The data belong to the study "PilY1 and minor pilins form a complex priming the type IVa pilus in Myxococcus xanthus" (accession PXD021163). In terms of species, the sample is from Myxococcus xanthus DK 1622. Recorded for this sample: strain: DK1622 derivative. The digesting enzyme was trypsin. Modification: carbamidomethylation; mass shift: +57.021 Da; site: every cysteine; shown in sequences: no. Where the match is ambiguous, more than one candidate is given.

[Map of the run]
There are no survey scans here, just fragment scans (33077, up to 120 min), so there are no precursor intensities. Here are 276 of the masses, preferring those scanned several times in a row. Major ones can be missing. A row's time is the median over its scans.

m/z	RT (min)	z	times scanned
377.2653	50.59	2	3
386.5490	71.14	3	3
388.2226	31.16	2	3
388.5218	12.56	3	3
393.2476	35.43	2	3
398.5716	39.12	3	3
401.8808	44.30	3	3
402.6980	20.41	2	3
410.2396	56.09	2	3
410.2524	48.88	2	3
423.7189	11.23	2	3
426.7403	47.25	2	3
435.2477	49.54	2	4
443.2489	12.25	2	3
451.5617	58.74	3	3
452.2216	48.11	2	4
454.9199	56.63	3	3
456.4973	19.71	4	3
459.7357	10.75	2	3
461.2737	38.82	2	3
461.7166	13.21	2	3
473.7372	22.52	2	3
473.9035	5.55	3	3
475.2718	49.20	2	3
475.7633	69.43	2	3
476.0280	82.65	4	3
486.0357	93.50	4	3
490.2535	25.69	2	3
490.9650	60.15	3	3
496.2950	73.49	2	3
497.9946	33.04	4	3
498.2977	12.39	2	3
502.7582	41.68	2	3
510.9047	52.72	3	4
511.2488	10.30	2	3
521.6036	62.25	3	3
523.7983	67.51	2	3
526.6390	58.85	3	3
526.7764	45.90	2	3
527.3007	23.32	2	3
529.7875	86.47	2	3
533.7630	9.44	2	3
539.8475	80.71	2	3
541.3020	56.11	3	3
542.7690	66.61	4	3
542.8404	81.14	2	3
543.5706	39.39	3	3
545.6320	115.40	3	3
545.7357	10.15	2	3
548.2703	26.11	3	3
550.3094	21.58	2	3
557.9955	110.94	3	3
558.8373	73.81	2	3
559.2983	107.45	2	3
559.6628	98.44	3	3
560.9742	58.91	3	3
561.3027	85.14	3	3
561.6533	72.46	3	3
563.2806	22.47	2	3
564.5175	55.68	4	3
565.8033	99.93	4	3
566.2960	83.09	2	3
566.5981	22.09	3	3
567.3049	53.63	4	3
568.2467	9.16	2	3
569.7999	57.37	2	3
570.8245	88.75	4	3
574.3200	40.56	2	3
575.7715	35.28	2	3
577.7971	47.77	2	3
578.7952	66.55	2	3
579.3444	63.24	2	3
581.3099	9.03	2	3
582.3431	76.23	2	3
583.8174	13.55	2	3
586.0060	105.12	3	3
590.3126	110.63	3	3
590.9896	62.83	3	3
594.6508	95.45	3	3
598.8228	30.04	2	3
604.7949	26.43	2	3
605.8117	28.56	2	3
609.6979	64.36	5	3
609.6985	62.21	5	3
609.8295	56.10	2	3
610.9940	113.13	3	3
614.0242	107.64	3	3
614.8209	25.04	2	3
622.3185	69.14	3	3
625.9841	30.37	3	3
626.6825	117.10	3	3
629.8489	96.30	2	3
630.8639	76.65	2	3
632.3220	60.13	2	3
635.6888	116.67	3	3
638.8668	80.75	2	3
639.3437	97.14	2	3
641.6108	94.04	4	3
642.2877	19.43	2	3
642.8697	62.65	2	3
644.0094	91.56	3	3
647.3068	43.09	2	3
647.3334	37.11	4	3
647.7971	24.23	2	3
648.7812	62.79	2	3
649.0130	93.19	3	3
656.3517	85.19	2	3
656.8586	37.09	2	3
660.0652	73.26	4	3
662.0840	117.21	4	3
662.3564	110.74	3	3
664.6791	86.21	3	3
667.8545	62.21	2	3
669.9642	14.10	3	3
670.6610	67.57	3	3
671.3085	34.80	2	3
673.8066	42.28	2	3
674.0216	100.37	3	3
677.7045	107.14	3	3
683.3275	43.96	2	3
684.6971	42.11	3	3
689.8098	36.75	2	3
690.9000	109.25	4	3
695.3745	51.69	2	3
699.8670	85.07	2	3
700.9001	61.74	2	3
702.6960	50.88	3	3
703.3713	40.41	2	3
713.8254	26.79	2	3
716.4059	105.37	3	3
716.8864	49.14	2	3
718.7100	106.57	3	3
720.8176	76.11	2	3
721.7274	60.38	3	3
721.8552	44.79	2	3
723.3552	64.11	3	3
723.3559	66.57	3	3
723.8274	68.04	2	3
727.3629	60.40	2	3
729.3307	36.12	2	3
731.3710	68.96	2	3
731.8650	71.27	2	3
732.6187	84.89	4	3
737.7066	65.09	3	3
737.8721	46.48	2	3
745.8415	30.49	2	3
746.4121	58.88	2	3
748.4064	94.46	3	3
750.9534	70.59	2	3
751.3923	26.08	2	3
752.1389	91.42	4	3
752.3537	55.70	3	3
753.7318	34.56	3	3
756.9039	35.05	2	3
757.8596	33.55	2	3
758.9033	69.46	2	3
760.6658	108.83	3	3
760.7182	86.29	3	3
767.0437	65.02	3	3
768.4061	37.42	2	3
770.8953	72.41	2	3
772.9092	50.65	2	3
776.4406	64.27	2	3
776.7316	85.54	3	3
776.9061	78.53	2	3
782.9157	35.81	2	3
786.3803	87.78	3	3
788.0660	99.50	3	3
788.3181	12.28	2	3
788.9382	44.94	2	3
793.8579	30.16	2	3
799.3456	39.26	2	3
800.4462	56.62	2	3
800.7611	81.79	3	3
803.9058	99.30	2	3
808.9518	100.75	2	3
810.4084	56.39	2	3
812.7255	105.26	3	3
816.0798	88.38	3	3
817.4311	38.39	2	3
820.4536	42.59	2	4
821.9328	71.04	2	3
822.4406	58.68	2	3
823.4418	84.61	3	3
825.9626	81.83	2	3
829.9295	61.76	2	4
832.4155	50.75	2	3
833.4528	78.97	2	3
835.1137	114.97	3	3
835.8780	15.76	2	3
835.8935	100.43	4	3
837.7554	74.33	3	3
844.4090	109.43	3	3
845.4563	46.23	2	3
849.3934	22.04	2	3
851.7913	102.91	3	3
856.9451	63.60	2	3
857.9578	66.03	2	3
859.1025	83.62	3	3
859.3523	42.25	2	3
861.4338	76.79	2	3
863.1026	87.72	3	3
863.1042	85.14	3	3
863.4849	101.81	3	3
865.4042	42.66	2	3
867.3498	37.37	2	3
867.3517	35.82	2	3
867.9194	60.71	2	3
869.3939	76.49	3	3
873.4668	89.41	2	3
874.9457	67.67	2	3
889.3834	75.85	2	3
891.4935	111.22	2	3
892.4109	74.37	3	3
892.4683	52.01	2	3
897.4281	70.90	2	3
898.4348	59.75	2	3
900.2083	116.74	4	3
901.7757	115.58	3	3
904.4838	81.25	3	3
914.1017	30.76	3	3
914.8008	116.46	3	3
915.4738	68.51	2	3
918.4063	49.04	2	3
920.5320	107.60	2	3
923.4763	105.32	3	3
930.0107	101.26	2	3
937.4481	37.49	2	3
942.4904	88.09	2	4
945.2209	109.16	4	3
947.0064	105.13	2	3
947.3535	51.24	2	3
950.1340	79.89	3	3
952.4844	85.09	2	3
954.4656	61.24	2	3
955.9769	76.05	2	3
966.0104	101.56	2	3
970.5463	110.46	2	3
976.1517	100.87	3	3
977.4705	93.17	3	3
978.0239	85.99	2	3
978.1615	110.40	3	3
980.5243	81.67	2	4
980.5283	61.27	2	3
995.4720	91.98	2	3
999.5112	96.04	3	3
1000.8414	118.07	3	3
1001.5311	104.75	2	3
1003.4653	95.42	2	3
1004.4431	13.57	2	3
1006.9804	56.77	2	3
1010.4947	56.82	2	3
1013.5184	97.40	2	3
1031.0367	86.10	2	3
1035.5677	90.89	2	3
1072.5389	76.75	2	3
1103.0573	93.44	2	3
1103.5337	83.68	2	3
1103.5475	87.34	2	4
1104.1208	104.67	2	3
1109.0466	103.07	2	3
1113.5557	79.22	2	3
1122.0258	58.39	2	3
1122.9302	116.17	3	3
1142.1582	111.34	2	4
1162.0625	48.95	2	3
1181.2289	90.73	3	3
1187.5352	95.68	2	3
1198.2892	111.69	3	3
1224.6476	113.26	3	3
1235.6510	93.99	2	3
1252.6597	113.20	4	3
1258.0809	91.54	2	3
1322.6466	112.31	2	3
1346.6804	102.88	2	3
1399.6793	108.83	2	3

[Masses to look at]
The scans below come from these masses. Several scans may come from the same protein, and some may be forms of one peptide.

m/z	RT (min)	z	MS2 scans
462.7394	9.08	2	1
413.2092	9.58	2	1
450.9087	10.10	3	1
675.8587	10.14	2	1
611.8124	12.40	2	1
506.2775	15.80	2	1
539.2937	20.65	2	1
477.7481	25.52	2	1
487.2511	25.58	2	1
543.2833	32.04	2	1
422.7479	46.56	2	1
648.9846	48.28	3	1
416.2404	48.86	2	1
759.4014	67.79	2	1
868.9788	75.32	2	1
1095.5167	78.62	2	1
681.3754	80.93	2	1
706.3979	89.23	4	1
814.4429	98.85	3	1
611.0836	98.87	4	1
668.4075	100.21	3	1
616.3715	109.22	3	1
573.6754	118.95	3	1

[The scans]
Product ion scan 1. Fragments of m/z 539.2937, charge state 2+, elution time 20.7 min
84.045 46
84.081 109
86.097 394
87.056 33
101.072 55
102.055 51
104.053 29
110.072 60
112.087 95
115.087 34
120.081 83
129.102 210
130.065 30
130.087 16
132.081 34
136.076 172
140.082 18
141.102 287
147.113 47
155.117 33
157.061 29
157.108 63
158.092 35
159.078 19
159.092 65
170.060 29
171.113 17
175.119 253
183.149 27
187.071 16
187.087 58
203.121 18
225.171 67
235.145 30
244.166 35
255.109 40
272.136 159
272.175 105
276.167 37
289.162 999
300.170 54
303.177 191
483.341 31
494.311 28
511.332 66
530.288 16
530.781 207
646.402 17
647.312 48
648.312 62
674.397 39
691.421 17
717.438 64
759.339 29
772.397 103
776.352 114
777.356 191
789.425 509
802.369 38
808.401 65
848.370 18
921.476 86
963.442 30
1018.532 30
Ions assigned: 175.12 y1 +R, 289.16 y2 +N, 808.40 y7, 921.48 y8 +L, 511.33 b5, 674.40 b6 +Y, 789.43 b7 +D, 157.11 y1-H2O, 158.09 y1-NH3, 272.14 y2-NH3, 494.31 b5-NH3, 772.40 b7-NH3, 483.34 a5, 646.40 a6, 530.29 p-H2O 2+, 530.78 p-NH3 2+, 171.11 int GI, 86.10 imm. L/I, 87.06 imm. N, 112.09 imm. R-NH3, 136.08 imm. Y
Peptide matches:
  RLAGIYDNR (99%)
From: Adventurous gliding motility protein AgmK (agmK, Q1D2V1)

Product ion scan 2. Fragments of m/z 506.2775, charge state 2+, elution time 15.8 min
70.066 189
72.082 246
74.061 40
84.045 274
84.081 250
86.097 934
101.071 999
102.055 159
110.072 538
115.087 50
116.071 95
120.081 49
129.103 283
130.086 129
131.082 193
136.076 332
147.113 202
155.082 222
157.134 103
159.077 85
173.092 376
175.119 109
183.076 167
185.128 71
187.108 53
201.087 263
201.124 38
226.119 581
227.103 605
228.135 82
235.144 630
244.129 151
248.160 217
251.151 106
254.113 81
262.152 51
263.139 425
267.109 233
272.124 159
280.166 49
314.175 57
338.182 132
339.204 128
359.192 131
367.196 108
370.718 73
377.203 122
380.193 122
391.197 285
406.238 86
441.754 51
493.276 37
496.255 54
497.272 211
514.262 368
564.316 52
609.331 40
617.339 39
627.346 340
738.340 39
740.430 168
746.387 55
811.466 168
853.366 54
Ions assigned: 147.11 y1 +K, 248.16 y2 +T, 377.20 y3 +E, 514.26 y4 +H, 627.35 y5 +L, 314.18 y5 2+, 740.43 y6 +L, 370.72 y6 2+, 811.47 y7 +A, 406.24 y7 2+, 441.75 y8 2+ +A, 201.09 b2 +EA, 272.12 b3 +A, 129.10 y1-H2O, 130.09 y1-NH3, 359.19 y3-H2O, 496.26 y4-H2O, 609.33 y5-H2O, 183.08 b2-H2O, 254.11 b3-H2O, 367.20 b4-H2O, 617.34 b6-H2O, 746.39 b7-H2O, 102.06 a1, 173.09 a2, 244.13 a3, 497.27 p-H2O 2+, 157.13 int AL-CO, 185.13 int AL, 251.15 int LH, 267.11 int HE, 380.19 int LHE, 493.28 int LLHE, 74.06 imm. T, 84.05 imm. E-H2O, 84.08 imm. K-NH3, 86.10 imm. L/I, 110.07 imm. H
Peptide matches:
  EAALLHETK (99%)
From: Adventurous gliding motility protein AgmK (agmK, Q1D2V1)

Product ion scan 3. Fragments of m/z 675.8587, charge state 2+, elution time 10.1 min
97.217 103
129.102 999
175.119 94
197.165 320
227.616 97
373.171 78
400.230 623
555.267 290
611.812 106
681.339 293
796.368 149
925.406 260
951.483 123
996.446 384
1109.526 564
Ions assigned: 175.12 y1 +R, 400.23 y4 +PGA, 681.34 y7 +SGH, 796.37 y8 +D, 925.41 y9 +E, 996.45 y10 +A, 1109.53 y11 +L, 555.27 y11 2+, 611.81 y12 2+ +I, 951.48 b9
Peptide matches:
  KILAEDSGHPGAR (99%)
From: Adventurous gliding motility protein AgmK (agmK, Q1D2V1)

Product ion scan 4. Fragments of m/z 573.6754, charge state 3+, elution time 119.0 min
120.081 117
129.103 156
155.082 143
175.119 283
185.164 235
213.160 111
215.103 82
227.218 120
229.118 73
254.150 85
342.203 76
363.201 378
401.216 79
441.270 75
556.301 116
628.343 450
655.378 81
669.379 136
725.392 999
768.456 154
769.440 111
Ions assigned: 175.12 y1 +R, 401.22 y3 +PE, 628.34 y6 +GVA, 725.39 y7 +P, 363.20 y7 2+, 213.16 b2 +LV, 669.38 b6, 768.46 b7 +V, 185.16 a2, 155.08 int PG, 215.10 int VD, 229.12 int EV, 254.15 int PGV, 342.20 int VLE, 441.27 int VLEV
Peptide matches:
  LVDVLEVLLPGVAPER (90%)
From: Adventurous gliding motility protein AgmK (agmK, Q1D2V1)

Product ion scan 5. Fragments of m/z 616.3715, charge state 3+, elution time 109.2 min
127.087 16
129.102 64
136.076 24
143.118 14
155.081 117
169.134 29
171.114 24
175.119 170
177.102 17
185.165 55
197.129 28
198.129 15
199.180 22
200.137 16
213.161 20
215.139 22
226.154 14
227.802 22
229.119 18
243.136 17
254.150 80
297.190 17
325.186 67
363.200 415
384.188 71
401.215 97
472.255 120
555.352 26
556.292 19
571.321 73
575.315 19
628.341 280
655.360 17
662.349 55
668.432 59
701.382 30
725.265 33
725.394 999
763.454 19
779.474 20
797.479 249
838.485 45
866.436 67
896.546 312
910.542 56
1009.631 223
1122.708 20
Against scan 4, this peptide measures about 128.09 Da heavier. Recurring here: scan 4's y1, y3, y6, y7 and y7 2+. Moved by the same mass: scan 4's b6 to 797.48 (b7 here), b7 to 896.55 (b8 here).
Ions assigned: 175.12 y1 +R, 401.22 y3 +PE, 472.26 y4 +A, 571.32 y5 +V, 628.34 y6 +G, 725.39 y7 +P, 363.20 y7 2+, 838.49 y8 +L, 555.35 b5, 668.43 b6 +L, 797.48 b7 +E, 896.55 b8 +V, 1009.63 b9 +L, 1122.71 b10 +L, 384.19 y3-NH3, 779.47 b7-H2O, 127.09 int PG-CO, 143.12 int VA-CO, 155.08 int PG, 171.11 int VA, 185.17 int LV-CO, 213.16 int LV, 215.14 int LE-CO, 229.12 int EV, 243.14 int LE, 254.15 int PGV, 325.19 int PGVA
Peptide matches:
  KLVDVLEVLLPGVAPER (99%)
From: Adventurous gliding motility protein AgmK (agmK, Q1D2V1)

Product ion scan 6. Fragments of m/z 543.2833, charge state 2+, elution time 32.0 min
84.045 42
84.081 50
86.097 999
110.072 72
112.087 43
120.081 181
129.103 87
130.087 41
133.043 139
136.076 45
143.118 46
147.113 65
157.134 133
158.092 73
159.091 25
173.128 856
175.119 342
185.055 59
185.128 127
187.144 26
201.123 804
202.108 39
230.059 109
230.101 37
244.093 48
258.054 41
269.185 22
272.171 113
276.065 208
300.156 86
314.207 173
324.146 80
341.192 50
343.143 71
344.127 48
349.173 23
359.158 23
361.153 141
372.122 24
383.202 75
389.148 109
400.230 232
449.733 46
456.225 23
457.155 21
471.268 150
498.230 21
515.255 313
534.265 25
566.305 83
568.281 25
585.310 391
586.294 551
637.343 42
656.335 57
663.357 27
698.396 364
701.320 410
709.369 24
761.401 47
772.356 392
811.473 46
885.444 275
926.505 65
Ions assigned: 175.12 y1 +R, 515.26 y4 +PQD, 586.29 y5 +A, 701.32 y6 +D, 772.36 y7 +A, 885.44 y8 +L, 201.12 b2 +SL, 314.21 b3 +L, 158.09 y1-NH3, 498.23 y4-NH3, 568.28 y5-H2O, 173.13 a2, 157.13 int LA-CO, 185.13 int LA, 244.09 int QD, 300.16 int LAD, 84.05 imm. Q-NH3, 86.10 imm. L/I, 112.09 imm. R-NH3
Peptide matches:
  SLLADAPQDR (99%)
From: Adventurous gliding motility protein AgmK (agmK, Q1D2V1)

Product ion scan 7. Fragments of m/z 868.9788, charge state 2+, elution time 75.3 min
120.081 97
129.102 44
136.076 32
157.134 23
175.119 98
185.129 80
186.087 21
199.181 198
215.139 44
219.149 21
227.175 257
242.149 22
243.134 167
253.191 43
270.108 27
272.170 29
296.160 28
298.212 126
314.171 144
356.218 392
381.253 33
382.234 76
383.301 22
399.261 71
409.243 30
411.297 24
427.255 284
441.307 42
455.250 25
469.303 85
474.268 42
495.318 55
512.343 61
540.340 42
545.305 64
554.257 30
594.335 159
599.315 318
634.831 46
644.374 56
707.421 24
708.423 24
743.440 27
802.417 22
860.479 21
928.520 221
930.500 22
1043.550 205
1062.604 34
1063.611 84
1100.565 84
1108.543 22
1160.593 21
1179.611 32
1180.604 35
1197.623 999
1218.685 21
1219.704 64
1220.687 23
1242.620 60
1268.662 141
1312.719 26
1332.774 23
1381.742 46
Ions assigned: 175.12 y1 +R, 474.27 y4 +GLE, 545.31 y5 +A, 644.37 y6 +V, 743.44 y7 +V, 928.52 y9 +GQ, 1043.55 y10 +D, 1100.57 y11 +G, 1197.62 y12 +P, 599.32 y12 2+, 1268.66 y13 +A, 634.83 y13 2+, 1381.74 y14 +L, 227.18 b2 +LL, 356.22 b3 +E, 469.30 b4 +L, 540.34 b5 +A, 1179.61 y12-H2O, 1180.60 y12-NH3, 199.18 a2, 441.31 a4, 512.34 a5, 157.13 int LA-CO, 185.13 int LA, 186.09 int GQ, 215.14 int LE-CO, 242.15 int AGL, 243.13 int LE, 270.11 int PGD, 296.16 int ELA-H2O, 314.17 int ELA, 427.26 int LELA, 554.26 int PGDGQV
Peptide matches:
  LLELAPGDGQVVAGLER (99%)
From: Adventurous gliding motility protein AgmK (agmK, Q1D2V1)

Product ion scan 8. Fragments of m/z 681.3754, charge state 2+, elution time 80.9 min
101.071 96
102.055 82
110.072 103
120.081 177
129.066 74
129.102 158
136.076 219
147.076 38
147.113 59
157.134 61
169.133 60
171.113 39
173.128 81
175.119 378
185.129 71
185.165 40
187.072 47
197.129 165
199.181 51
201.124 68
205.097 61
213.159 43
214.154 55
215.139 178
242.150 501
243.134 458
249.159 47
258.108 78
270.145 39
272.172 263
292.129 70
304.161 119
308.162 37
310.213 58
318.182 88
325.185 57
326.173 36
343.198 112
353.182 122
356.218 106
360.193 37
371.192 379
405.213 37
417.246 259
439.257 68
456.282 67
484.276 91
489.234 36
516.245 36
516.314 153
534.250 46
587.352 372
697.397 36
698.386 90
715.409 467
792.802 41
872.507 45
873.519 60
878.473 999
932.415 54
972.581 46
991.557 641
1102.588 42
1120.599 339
Ions assigned: 175.12 y1 +R, 304.16 y2 +E, 417.25 y3 +L, 516.31 y4 +V, 587.35 y5 +A, 715.41 y6 +Q, 878.47 y7 +Y, 991.56 y8 +L, 1120.60 y9 +E, 129.07 b2 +GA, 242.15 b3 +L, 371.19 b4 +E, 484.28 b5 +L, 697.40 y6-H2O, 698.39 y6-NH3, 1102.59 y9-H2O, 353.18 b4-H2O, 101.07 a2, 214.15 a3, 343.20 a4, 456.28 a5, 157.13 int AL-CO, 171.11 int AV, 185.13 int AL, 185.17 int VL-CO, 213.16 int VL, 215.14 int LE-CO, 243.13 int LE, 292.13 int YQ, 356.22 int LEL, 405.21 int LYQ, 102.06 imm. E, 136.08 imm. Y
Peptide matches:
  GALELYQAVLER (99%)
From: Adventurous gliding motility protein AgmK (agmK, Q1D2V1)

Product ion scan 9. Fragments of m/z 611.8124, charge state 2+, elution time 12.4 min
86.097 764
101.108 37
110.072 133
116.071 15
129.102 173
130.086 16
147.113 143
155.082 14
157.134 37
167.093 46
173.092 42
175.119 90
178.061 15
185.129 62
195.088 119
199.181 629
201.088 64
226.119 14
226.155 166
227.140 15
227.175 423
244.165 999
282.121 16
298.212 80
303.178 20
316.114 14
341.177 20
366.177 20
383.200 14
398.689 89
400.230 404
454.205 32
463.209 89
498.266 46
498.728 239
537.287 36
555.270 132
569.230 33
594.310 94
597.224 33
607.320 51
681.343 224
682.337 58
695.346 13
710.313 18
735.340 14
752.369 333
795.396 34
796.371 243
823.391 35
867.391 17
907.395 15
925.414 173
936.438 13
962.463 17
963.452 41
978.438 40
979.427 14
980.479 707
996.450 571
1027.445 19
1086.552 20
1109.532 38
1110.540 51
Compared with scan 3, this peptide measures about 128.09 Da lighter. Shared peaks include that scan's y1, y4, y7, y8, y9, y10, y11 and y11 2+. Moved by the same mass: scan 3's b9 to 823.39 (b8 here).
Ions assigned: 175.12 y1 +R, 303.18 y3 +GA, 400.23 y4 +P, 537.29 y5 +H, 594.31 y6 +G, 681.34 y7 +S, 341.18 y7 2+, 796.37 y8 +D, 398.69 y8 2+, 925.41 y9 +E, 463.21 y9 2+, 996.45 y10 +A, 498.73 y10 2+, 1109.53 y11 +L, 555.27 y11 2+, 227.18 b2 +IL, 298.21 b3 +A, 823.39 b8, 383.20 y4-NH3, 907.40 y9-H2O, 454.21 y9-H2O 2+, 978.44 y10-H2O, 979.43 y10-NH3, 199.18 a2, 795.40 a8, 155.08 int PG, 157.13 int LA-CO, 167.09 int GH-CO, 173.09 int AE-CO, 185.13 int LA, 195.09 int GH, 201.09 int AE, 226.12 int PGA, 282.12 int SGH, 316.11 int AED, 86.10 imm. L/I, 110.07 imm. H, 1110.54 y11 isotope
Peptide matches:
  ILAEDSGHPGAR (99%)
From: Adventurous gliding motility protein AgmK (agmK, Q1D2V1)

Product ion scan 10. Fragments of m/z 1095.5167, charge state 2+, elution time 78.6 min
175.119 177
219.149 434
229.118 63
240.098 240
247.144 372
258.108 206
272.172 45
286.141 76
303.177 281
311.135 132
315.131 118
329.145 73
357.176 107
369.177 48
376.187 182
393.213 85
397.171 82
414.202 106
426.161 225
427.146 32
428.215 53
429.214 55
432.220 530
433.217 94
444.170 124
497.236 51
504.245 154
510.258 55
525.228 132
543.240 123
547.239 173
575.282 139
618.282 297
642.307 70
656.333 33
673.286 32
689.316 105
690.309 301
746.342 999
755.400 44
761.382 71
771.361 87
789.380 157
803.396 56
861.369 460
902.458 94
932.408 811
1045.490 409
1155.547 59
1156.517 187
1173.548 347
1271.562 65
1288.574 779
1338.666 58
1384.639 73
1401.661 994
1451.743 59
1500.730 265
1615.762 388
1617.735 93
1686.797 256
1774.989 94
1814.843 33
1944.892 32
Ions assigned: 175.12 y1 +R, 303.18 y3 +GA, 432.22 y4 +E, 618.28 y6 +AD, 689.32 y7 +A, 746.34 y8 +G, 861.37 y9 +D, 932.41 y10 +A, 1045.49 y11 +L, 1173.55 y12 +Q, 1288.57 y13 +D, 1401.66 y14 +L, 1500.73 y15 +V, 1615.76 y16 +D, 1686.80 y17 +A, 1814.84 y18 +Q, 247.14 b2 +FV, 376.19 b3 +E, 504.25 b4 +Q, 575.28 b5 +A, 690.31 b6 +D, 789.38 b7 +V, 902.46 b8 +L, 1944.89 b19, 1155.55 y12-H2O, 1156.52 y12-NH3, 1384.64 y14-NH3, 673.29 b6-NH3, 771.36 b7-H2O, 219.15 a2, 761.38 a7, 229.12 int VE, 240.10 int EQ-H2O, 258.11 int EQ, 286.14 int ADV, 311.14 int EQA-H2O, 315.13 int QAD, 329.15 int EQA, 357.18 int VEQ, 428.22 int VEQA, 444.17 int EQAD
Peptide matches:
  FVEQADVLDQLADGAADEGAR (99%)
From: Adventurous gliding motility protein AgmK (agmK, Q1D2V1)

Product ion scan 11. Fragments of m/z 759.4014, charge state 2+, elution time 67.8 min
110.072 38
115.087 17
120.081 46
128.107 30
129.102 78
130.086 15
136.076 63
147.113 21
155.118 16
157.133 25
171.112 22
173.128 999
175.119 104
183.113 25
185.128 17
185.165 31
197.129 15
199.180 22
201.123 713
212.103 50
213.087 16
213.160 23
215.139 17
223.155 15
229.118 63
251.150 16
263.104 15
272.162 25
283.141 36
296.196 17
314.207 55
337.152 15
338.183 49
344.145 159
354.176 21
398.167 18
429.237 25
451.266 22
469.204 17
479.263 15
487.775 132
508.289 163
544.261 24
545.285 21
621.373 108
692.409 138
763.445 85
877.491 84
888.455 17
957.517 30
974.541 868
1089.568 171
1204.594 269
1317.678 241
Ions assigned: 175.12 y1 +R, 338.18 y2 +Y, 451.27 y3 +L, 508.29 y4 +G, 621.37 y5 +L, 692.41 y6 +A, 763.45 y7 +A, 877.49 y8 +N, 974.54 y9 +P, 487.78 y9 2+, 1089.57 y10 +D, 545.29 y10 2+, 1204.59 y11 +D, 1317.68 y12 +L, 201.12 b2 +TV, 314.21 b3 +L, 429.24 b4 +D, 544.26 b5 +D, 957.52 y9-NH3, 479.26 y9-NH3 2+, 183.11 b2-H2O, 296.20 b3-H2O, 173.13 a2, 157.13 int AL-CO, 171.11 int LG, 185.13 int AL, 185.17 int VL-CO, 212.10 int PN, 213.09 int DP, 213.16 int VL, 229.12 int LD, 283.14 int PNA, 344.15 int LDD, 354.18 int PNAA, 398.17 int DPNA, 136.08 imm. Y
Peptide matches:
  TVLDDPNAALGLYR (99%)
From: Adventurous gliding motility protein AgmK (agmK, Q1D2V1)

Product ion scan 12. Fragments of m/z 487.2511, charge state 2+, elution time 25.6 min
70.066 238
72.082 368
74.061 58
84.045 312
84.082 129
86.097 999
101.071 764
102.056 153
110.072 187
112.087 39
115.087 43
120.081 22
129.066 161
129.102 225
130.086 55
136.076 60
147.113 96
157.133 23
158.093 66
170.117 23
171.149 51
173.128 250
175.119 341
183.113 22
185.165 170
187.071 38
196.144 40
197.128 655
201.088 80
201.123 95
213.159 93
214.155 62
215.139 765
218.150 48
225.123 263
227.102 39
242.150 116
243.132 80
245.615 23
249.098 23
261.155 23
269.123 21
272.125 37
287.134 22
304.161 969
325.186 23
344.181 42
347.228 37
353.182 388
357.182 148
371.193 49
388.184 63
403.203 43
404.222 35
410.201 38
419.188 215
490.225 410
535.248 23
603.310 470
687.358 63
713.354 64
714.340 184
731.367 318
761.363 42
Ions assigned: 175.12 y1 +R, 304.16 y2 +E, 419.19 y3 +D, 490.23 y4 +A, 245.62 y4 2+, 603.31 y5 +L, 731.37 y6 +Q, 243.13 b2 +EI, 371.19 b3 +Q, 158.09 y1-NH3, 287.13 y2-NH3, 713.35 y6-H2O, 714.34 y6-NH3, 357.18 y6-H2O 2+, 225.12 b2-H2O, 353.18 b3-H2O, 102.06 a1, 215.14 a2, 187.07 int AD, 214.16 int IQ-CO, 242.15 int IQ, 84.05 imm. E-H2O, 86.10 imm. L/I, 101.07 imm. Q, 112.09 imm. R-NH3
Peptide matches:
  EIQLADER (99%)
From: Adventurous gliding motility protein AgmK (agmK, Q1D2V1)

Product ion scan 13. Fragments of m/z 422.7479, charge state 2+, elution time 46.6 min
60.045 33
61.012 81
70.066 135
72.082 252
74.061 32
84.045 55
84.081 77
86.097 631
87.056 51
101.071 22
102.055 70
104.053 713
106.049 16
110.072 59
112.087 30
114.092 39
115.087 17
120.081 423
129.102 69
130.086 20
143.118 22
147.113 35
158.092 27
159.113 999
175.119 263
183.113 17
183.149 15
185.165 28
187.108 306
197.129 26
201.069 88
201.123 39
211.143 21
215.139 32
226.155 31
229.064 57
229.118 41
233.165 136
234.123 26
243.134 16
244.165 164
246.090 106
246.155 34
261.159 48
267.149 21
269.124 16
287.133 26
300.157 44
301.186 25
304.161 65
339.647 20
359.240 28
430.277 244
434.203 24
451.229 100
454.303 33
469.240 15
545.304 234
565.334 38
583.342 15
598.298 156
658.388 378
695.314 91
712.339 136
Ions assigned: 175.12 y1 +R, 246.16 y2 +A, 359.24 y3 +I, 430.28 y4 +A, 545.30 y5 +D, 658.39 y6 +L, 187.11 b2 +SV, 158.09 y1-NH3, 60.05 a1, 159.11 a2, 201.12 int LD-CO, 229.12 int LD, 300.16 int LDA, 72.08 imm. V, 86.10 imm. L/I, 112.09 imm. R-NH3
Peptide matches:
  SVLDAIAR (99%)
From: Adventurous gliding motility protein AgmK (agmK, Q1D2V1)

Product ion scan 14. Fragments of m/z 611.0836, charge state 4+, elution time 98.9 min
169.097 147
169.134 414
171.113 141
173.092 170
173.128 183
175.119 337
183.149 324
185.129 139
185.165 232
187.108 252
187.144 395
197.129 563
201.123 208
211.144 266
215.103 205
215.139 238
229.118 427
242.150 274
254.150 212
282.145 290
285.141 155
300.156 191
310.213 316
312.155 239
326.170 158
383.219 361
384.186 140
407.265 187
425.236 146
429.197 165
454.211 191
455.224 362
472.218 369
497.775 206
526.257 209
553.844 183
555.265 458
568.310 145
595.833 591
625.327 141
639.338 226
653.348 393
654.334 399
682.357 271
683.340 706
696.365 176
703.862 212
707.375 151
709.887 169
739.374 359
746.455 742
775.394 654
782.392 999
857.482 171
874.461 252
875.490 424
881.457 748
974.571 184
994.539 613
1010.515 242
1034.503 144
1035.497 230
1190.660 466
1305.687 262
Ions assigned: 175.12 y1 +R, 383.22 y3 +HA, 555.27 y5 +GD, 654.33 y6 +V, 782.39 y7 +Q, 881.46 y8 +V, 994.54 y9 +L, 497.78 y9 2+, 1190.66 y11 +PV, 595.83 y11 2+, 1305.69 y12 +D, 653.35 y12 2+, 709.89 y13 2+ +L, 242.15 b3 +AAV, 625.33 b8, 696.37 b9 +A, 310.21 int PVL, 312.16 int DPV, 326.17 int LDP, 384.19 int PASGA, 425.24 int VLDP, 455.22 int PASGAA
Peptide matches:
  AAVPASGAALDVLDPVLVQVGDHAR (99%)
From: Adventurous gliding motility protein AgmK (agmK, Q1D2V1)
Another precursor seems to contribute: EAVEPLITLATDDTVEPFLNKK [z=4] - 300.16 b3, 429.20 b4, 639.34 b6, 746.46 y6, 974.57 y8

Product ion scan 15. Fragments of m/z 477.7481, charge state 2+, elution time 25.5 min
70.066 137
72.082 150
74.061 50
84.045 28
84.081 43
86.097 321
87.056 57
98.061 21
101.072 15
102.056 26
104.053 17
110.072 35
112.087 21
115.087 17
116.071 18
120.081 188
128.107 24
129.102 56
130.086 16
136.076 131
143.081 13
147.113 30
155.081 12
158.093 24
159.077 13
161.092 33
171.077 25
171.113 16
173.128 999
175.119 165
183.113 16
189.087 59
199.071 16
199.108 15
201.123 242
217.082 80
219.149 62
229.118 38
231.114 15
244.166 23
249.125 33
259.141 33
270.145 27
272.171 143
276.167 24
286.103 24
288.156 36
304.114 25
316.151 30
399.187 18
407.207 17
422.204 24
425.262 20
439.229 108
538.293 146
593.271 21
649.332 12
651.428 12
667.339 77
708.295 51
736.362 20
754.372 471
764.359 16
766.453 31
Ions assigned: 175.12 y1 +R, 276.17 y2 +T, 439.23 y3 +Y, 538.29 y4 +V, 667.34 y5 +E, 754.37 y6 +S, 201.12 b2 +SL, 288.16 b3 +S, 158.09 y1-NH3, 259.14 y2-NH3, 422.20 y3-NH3, 649.33 y5-H2O, 736.36 y6-H2O, 183.11 b2-H2O, 270.15 b3-H2O, 399.19 b4-H2O, 173.13 a2, 199.07 int SE-H2O, 217.08 int SE, 229.12 int EV, 316.15 int SEV, 72.08 imm. V, 74.06 imm. T, 84.05 imm. E-H2O, 86.10 imm. L/I, 102.06 imm. E, 112.09 imm. R-NH3, 136.08 imm. Y
Peptide matches:
  SLSEVYTR (99%)
From: Adventurous gliding motility protein AgmK (agmK, Q1D2V1)
Another precursor seems to contribute: TSDILLHR [z=2] - 189.09 b2, 304.11 b3, 425.26 y3, 651.43 y5, 766.45 y6

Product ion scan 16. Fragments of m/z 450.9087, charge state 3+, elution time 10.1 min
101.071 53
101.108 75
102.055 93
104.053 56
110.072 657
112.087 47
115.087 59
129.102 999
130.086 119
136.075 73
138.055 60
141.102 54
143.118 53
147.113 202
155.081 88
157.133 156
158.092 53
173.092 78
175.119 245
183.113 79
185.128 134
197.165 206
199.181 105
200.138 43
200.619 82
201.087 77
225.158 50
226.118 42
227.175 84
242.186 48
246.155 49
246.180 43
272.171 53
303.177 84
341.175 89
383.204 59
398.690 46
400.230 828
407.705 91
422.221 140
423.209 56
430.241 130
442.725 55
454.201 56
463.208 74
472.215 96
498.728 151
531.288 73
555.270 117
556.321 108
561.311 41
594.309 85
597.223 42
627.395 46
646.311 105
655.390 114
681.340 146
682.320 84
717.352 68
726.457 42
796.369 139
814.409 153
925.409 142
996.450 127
The same neutral mass as scan 3, in a different charge state and at about the same time. The peaks in common include scan 3's y1, y4, y7, y8, y9, y10 and y11 2+.
Ions assigned: 175.12 y1 +R, 246.16 y2 +A, 303.18 y3 +G, 400.23 y4 +P, 200.62 y4 2+, 594.31 y6 +GH, 681.34 y7 +S, 341.18 y7 2+, 796.37 y8 +D, 398.69 y8 2+, 925.41 y9 +E, 463.21 y9 2+, 996.45 y10 +A, 498.73 y10 2+, 555.27 y11 2+ +L, 242.19 b2 +KI, 158.09 y1-NH3, 383.20 y4-NH3, 454.20 y9-H2O 2+, 225.16 b2-NH3, 101.11 a1, 155.08 int PG, 157.13 int LA-CO, 173.09 int AE-CO, 185.13 int LA, 199.18 int IL-CO, 201.09 int AE, 226.12 int PGA, 227.18 int IL, 102.06 imm. E, 110.07 imm. H, 112.09 imm. R-NH3
Peptide matches:
  KILAEDSGHPGAR (99%)
From: Adventurous gliding motility protein AgmK (agmK, Q1D2V1)

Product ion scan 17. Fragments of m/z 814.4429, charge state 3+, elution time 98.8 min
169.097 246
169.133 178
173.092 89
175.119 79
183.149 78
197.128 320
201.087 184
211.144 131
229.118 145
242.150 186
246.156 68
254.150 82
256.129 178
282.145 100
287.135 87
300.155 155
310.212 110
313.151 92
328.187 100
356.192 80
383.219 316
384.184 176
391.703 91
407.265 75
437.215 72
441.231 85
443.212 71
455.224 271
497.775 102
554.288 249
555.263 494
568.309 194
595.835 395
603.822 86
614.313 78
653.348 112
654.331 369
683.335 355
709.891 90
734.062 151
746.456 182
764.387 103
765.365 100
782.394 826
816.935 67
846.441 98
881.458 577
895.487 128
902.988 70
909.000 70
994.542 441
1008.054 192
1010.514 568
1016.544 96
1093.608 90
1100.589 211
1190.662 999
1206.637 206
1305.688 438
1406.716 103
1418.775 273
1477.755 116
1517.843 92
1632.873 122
Same neutral mass as scan 14, at another charge and at about the same time. Recurring here: scan 14's y8, y9, y9 2+, y11, y11 2+, y12, y12 2+ and y13 2+.
Ions assigned: 175.12 y1 +R, 246.16 y2 +A, 383.22 y3 +H, 555.26 y5 +GD, 654.33 y6 +V, 782.39 y7 +Q, 391.70 y7 2+, 881.46 y8 +V, 441.23 y8 2+, 994.54 y9 +L, 497.78 y9 2+, 1093.61 y10 +V, 1190.66 y11 +P, 595.84 y11 2+, 1305.69 y12 +D, 653.35 y12 2+, 1418.78 y13 +L, 709.89 y13 2+, 1517.84 y14 +V, 1632.87 y15 +D, 816.94 y15 2+, 909.00 y17 2+ +AL, 1016.54 y20 2+ +SGA, 1100.59 y22 2+ +PA, 734.06 y22 3+, 242.15 b3 +AAV, 554.29 b7, 764.39 y7-H2O, 765.37 y7-NH3, 169.10 int PA, 169.13 int VP-CO, 197.13 int VP, 229.12 int LD, 256.13 int PAS, 287.14 int ASGA, 300.16 int ALD, 310.21 int PVL, 313.15 int PASG, 328.19 int LDV, 443.21 int DVLD, 455.22 int PASGAA
Peptide matches:
  AAVPASGAALDVLDPVLVQVGDHAR (99%)
From: Adventurous gliding motility protein AgmK (agmK, Q1D2V1)

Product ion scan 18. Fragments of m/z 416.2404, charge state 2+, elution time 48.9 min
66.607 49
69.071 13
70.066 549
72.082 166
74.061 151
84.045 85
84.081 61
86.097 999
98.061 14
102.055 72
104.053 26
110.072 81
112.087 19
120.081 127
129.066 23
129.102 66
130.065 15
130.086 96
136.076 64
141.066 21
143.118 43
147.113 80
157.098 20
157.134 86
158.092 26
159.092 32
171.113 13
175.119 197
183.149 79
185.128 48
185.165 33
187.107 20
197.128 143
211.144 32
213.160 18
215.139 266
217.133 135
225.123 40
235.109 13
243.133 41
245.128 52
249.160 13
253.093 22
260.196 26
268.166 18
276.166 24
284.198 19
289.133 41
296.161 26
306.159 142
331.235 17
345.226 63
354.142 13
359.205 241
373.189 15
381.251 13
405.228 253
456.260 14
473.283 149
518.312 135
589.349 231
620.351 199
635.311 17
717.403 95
Ions assigned: 175.12 y1 +R, 306.16 y2 +M, 405.23 y3 +V, 518.31 y4 +L, 589.35 y5 +A, 243.13 b2 +EL, 158.09 y1-NH3, 289.13 y2-NH3, 225.12 b2-H2O, 296.16 b3-H2O, 102.06 a1, 215.14 a2, 157.13 int LA-CO, 185.13 int LA, 185.17 int LV-CO, 213.16 int LV, 284.20 int ALV, 72.08 imm. V, 84.05 imm. E-H2O, 86.10 imm. L/I, 104.05 imm. M, 112.09 imm. R-NH3
Peptide matches:
  ELALVMR (99%)
From: Adventurous gliding motility protein AgmK (agmK, Q1D2V1)

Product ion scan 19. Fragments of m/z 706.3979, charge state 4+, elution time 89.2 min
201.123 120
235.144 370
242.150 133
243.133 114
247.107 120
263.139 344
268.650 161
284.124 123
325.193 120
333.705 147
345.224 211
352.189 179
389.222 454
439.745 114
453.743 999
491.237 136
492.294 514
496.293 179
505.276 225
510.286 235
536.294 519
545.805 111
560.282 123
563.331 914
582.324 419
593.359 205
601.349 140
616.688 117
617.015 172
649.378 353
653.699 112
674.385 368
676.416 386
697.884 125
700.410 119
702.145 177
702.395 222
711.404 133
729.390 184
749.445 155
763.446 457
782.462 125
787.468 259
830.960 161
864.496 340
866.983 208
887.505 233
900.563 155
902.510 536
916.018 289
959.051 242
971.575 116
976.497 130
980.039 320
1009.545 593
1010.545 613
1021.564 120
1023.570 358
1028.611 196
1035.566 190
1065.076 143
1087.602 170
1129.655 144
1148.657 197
Ions assigned: 345.22 y3 +VAR, 492.29 y4 +F, 563.33 y5 +A, 676.42 y6 +L, 763.45 y7 +S, 864.50 y8 +T, 866.98 y16 2+, 902.51 y17 2+ +A, 959.05 y18 2+ +I, 1023.57 y19 2+ +E, 1087.60 y20 2+ +Q, 536.29 b4, 268.65 b4 2+, 649.38 b5 +L, 325.19 b5 2+, 389.22 b6 2+ +Q, 453.74 b7 2+ +E, 510.29 b8 2+ +I, 545.81 b9 2+ +A, 830.96 b14 2+, 887.51 b15 2+ +L, 916.02 b16 2+ +G, 980.04 b17 2+ +Q, 653.70 b17 3+, 1021.56 b18-H2O 2+, 1065.08 b19-H2O 2+, 702.15 p-NH3 4+, 201.12 int SL, 242.15 int LQ, 243.13 int LE, 702.40 p-NH3 4+ isotope
Peptide matches:
  RLEHLQEIATLREALGQTSLAFVAR (50%)
  RLEHIQEIATLREALGQTSLAFVAR (50%)
From: Adventurous gliding motility protein AgmK (agmK, Q1D2V1)

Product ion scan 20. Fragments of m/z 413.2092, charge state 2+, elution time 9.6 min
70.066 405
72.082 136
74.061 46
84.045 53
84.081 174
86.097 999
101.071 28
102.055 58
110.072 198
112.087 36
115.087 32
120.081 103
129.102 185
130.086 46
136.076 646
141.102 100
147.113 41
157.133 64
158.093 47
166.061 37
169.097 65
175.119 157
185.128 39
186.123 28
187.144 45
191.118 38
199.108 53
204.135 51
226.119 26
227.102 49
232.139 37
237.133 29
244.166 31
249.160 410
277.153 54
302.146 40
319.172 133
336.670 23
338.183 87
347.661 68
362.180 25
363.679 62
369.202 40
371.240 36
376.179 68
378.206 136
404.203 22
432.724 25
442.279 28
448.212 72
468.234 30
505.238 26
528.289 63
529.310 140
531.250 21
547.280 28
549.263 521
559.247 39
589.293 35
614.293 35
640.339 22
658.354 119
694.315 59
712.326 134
Ions assigned: 175.12 y1 +R, 232.14 y2 +G, 319.17 y3 +S, 448.21 y4 +E, 549.26 y5 +T, 712.33 y6 +Y, 277.15 b2 +LY, 378.21 b3 +T, 158.09 y1-NH3, 302.15 y3-NH3, 531.25 y5-H2O, 694.32 y6-H2O, 347.66 y6-H2O 2+, 249.16 a2, 404.20 p-H2O 2+, 74.06 imm. T, 84.05 imm. E-H2O, 86.10 imm. L/I, 102.06 imm. E, 112.09 imm. R-NH3, 136.08 imm. Y
Peptide matches:
  LYTESGR (99%)
From: Adventurous gliding motility protein AgmK (agmK, Q1D2V1)
Another precursor seems to contribute: APESAPVR [z=2] - 169.10 b2, 371.24 y3, 442.28 y4, 529.31 y5, 658.35 y6

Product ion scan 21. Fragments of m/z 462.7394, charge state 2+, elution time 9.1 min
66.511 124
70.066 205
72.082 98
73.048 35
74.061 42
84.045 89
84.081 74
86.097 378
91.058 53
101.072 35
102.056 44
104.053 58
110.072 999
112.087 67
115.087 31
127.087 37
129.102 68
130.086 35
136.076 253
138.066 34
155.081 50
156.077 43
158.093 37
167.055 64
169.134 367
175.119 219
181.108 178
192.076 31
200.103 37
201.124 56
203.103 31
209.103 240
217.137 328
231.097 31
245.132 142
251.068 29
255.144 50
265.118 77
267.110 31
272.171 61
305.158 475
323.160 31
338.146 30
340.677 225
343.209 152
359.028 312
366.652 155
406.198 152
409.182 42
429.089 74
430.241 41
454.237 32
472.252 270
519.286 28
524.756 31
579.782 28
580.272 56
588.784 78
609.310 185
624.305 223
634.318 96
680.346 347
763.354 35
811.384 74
Ions assigned: 175.12 y1 +R, 272.17 y2 +P, 343.21 y3 +A, 472.25 y4 +E, 609.31 y5 +H, 305.16 y5 2+, 680.35 y6 +A, 340.68 y6 2+, 811.38 y7 +M, 406.20 y7 2+, 245.13 b2 +LM, 158.09 y1-NH3, 255.14 y2-NH3, 454.24 y4-H2O, 217.14 a2, 181.11 int AH-CO, 209.10 int AH, 267.11 int HE, 338.15 int AHE, 409.18 int AHEA, 70.07 imm. P, 84.05 imm. E-H2O, 86.10 imm. L/I, 102.06 imm. E, 104.05 imm. M, 110.07 imm. H, 112.09 imm. R-NH3
Peptide matches:
  LMAHEAPR (99%)
From: Adventurous gliding motility protein AgmK (agmK, Q1D2V1)

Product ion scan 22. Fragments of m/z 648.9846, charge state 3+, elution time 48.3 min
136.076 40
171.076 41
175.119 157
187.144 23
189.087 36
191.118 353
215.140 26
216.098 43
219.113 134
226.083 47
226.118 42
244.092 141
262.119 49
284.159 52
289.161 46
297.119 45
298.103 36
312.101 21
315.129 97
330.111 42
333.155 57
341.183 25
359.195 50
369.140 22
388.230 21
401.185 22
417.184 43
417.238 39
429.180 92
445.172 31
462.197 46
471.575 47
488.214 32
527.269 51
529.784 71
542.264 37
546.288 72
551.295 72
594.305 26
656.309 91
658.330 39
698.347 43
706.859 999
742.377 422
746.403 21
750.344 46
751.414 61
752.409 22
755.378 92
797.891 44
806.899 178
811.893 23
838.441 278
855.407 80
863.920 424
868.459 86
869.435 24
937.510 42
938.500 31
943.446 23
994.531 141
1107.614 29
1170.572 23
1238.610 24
Ions assigned: 175.12 y1 +R, 546.29 y4 +ELE, 529.78 y9 2+, 594.31 y10 2+ +E, 658.33 y11 2+ +Q, 706.86 y12 2+ +P, 742.38 y13 2+ +A, 806.90 y14 2+ +E, 863.92 y15 2+ +N, 219.11 b2 +AF, 333.16 b3 +N, 462.20 b4 +E, 1170.57 y10-NH3, 698.35 y12-NH3 2+, 797.89 y14-H2O 2+, 855.41 y15-NH3 2+, 445.17 b4-NH3, 191.12 a2, 216.10 int NE-CO, 226.08 int NE-H2O, 226.12 int PQ, 244.09 int NE, 262.12 int FN, 297.12 int NEA-H2O, 315.13 int NEA
Peptide matches:
  AFNEAPQEAAVRDELER (99%)
From: Adventurous gliding motility protein AgmK (agmK, Q1D2V1)

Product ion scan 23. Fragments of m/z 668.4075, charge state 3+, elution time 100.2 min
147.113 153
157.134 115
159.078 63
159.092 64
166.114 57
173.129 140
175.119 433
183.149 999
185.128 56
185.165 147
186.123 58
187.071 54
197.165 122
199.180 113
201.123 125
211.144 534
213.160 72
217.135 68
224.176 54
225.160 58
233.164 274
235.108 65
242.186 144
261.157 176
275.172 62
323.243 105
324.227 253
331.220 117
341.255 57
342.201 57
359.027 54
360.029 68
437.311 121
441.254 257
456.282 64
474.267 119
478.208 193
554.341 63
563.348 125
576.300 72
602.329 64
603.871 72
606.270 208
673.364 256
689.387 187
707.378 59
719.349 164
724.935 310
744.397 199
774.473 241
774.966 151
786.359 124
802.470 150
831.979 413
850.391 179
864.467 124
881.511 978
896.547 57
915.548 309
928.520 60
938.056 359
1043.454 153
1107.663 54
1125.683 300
Against scan 5, the neutral mass is about 156.11 Da heavier. Shared peaks include that scan's b8 and y1. Shifted by that mass, divided by the ion's charge: that scan's y7 2+ to 441.25 (y8 2+ here).
Ions assigned: 175.12 y1 +R, 331.22 y2 +R, 166.11 y2 2+, 441.25 y8 2+, 1107.66 y10 +LL, 554.34 y10 2+, 603.87 y11 2+ +V, 724.94 y13 2+ +LE, 774.47 y14 2+ +V, 831.98 y15 2+ +D, 938.06 y17 2+ +LV, 242.19 b2 +KL, 341.26 b3 +V, 456.28 b4 +D, 896.55 b8, 864.47 y8-NH3, 224.18 b2-H2O, 225.16 b2-NH3, 323.24 b3-H2O, 324.23 b3-NH3, 342.20 int VLE
Peptide matches:
  KLVDVLEVLLPGVAPERR (99%)
From: Adventurous gliding motility protein AgmK (agmK, Q1D2V1)
Another precursor seems to contribute: HLGWYEAADLMIQGMDR [z=3] - 478.21 y4, 606.27 y5, 719.35 y6, 786.36 b6, 850.39 y7, 1043.45 b9

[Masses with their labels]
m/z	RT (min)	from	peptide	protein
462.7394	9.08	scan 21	LMAHEAPR	agmK
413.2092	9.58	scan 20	LYTESGR	agmK
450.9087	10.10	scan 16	KILAEDSGHPGAR	agmK
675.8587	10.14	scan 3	KILAEDSGHPGAR	agmK
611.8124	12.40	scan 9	ILAEDSGHPGAR	agmK
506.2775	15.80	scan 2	EAALLHETK	agmK
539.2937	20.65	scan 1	RLAGIYDNR	agmK
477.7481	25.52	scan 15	SLSEVYTR	agmK
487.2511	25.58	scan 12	EIQLADER	agmK
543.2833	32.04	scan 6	SLLADAPQDR	agmK
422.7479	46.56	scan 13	SVLDAIAR	agmK
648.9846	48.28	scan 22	AFNEAPQEAAVRDELER	agmK
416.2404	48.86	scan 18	ELALVMR	agmK
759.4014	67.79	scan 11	TVLDDPNAALGLYR	agmK
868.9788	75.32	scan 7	LLELAPGDGQVVAGLER	agmK
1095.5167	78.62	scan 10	FVEQADVLDQLADGAADEGAR	agmK
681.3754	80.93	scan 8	GALELYQAVLER	agmK
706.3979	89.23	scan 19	RLEHLQEIATLREALGQTSLAFVAR (I or L uncertain)	agmK
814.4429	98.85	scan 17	AAVPASGAALDVLDPVLVQVGDHAR	agmK
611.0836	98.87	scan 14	AAVPASGAALDVLDPVLVQVGDHAR	agmK
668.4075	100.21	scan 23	KLVDVLEVLLPGVAPERR	agmK
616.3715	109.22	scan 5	KLVDVLEVLLPGVAPER	agmK
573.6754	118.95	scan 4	LVDVLEVLLPGVAPER	agmK

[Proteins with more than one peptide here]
- Scans 1, 2, 3, 4, 5, 6, 7, 8, 9, 10, 11, 12, 13, 14, 15, 16, 17, 18, 19, 20, 21, 22 and 23: 21 peptides of Adventurous gliding motility protein AgmK (agmK, Q1D2V1). These scans cover residues 954-962, 993-999, 1033-1059, 1068-1092, 1208-1217, 1235-1242, 1303-1323, 1350-1374, 1393-1434, 1437-1453, 1487-1495, 1518-1525, 1535-1541, 1615-1622 and 1648-1659 of its 3822 residues.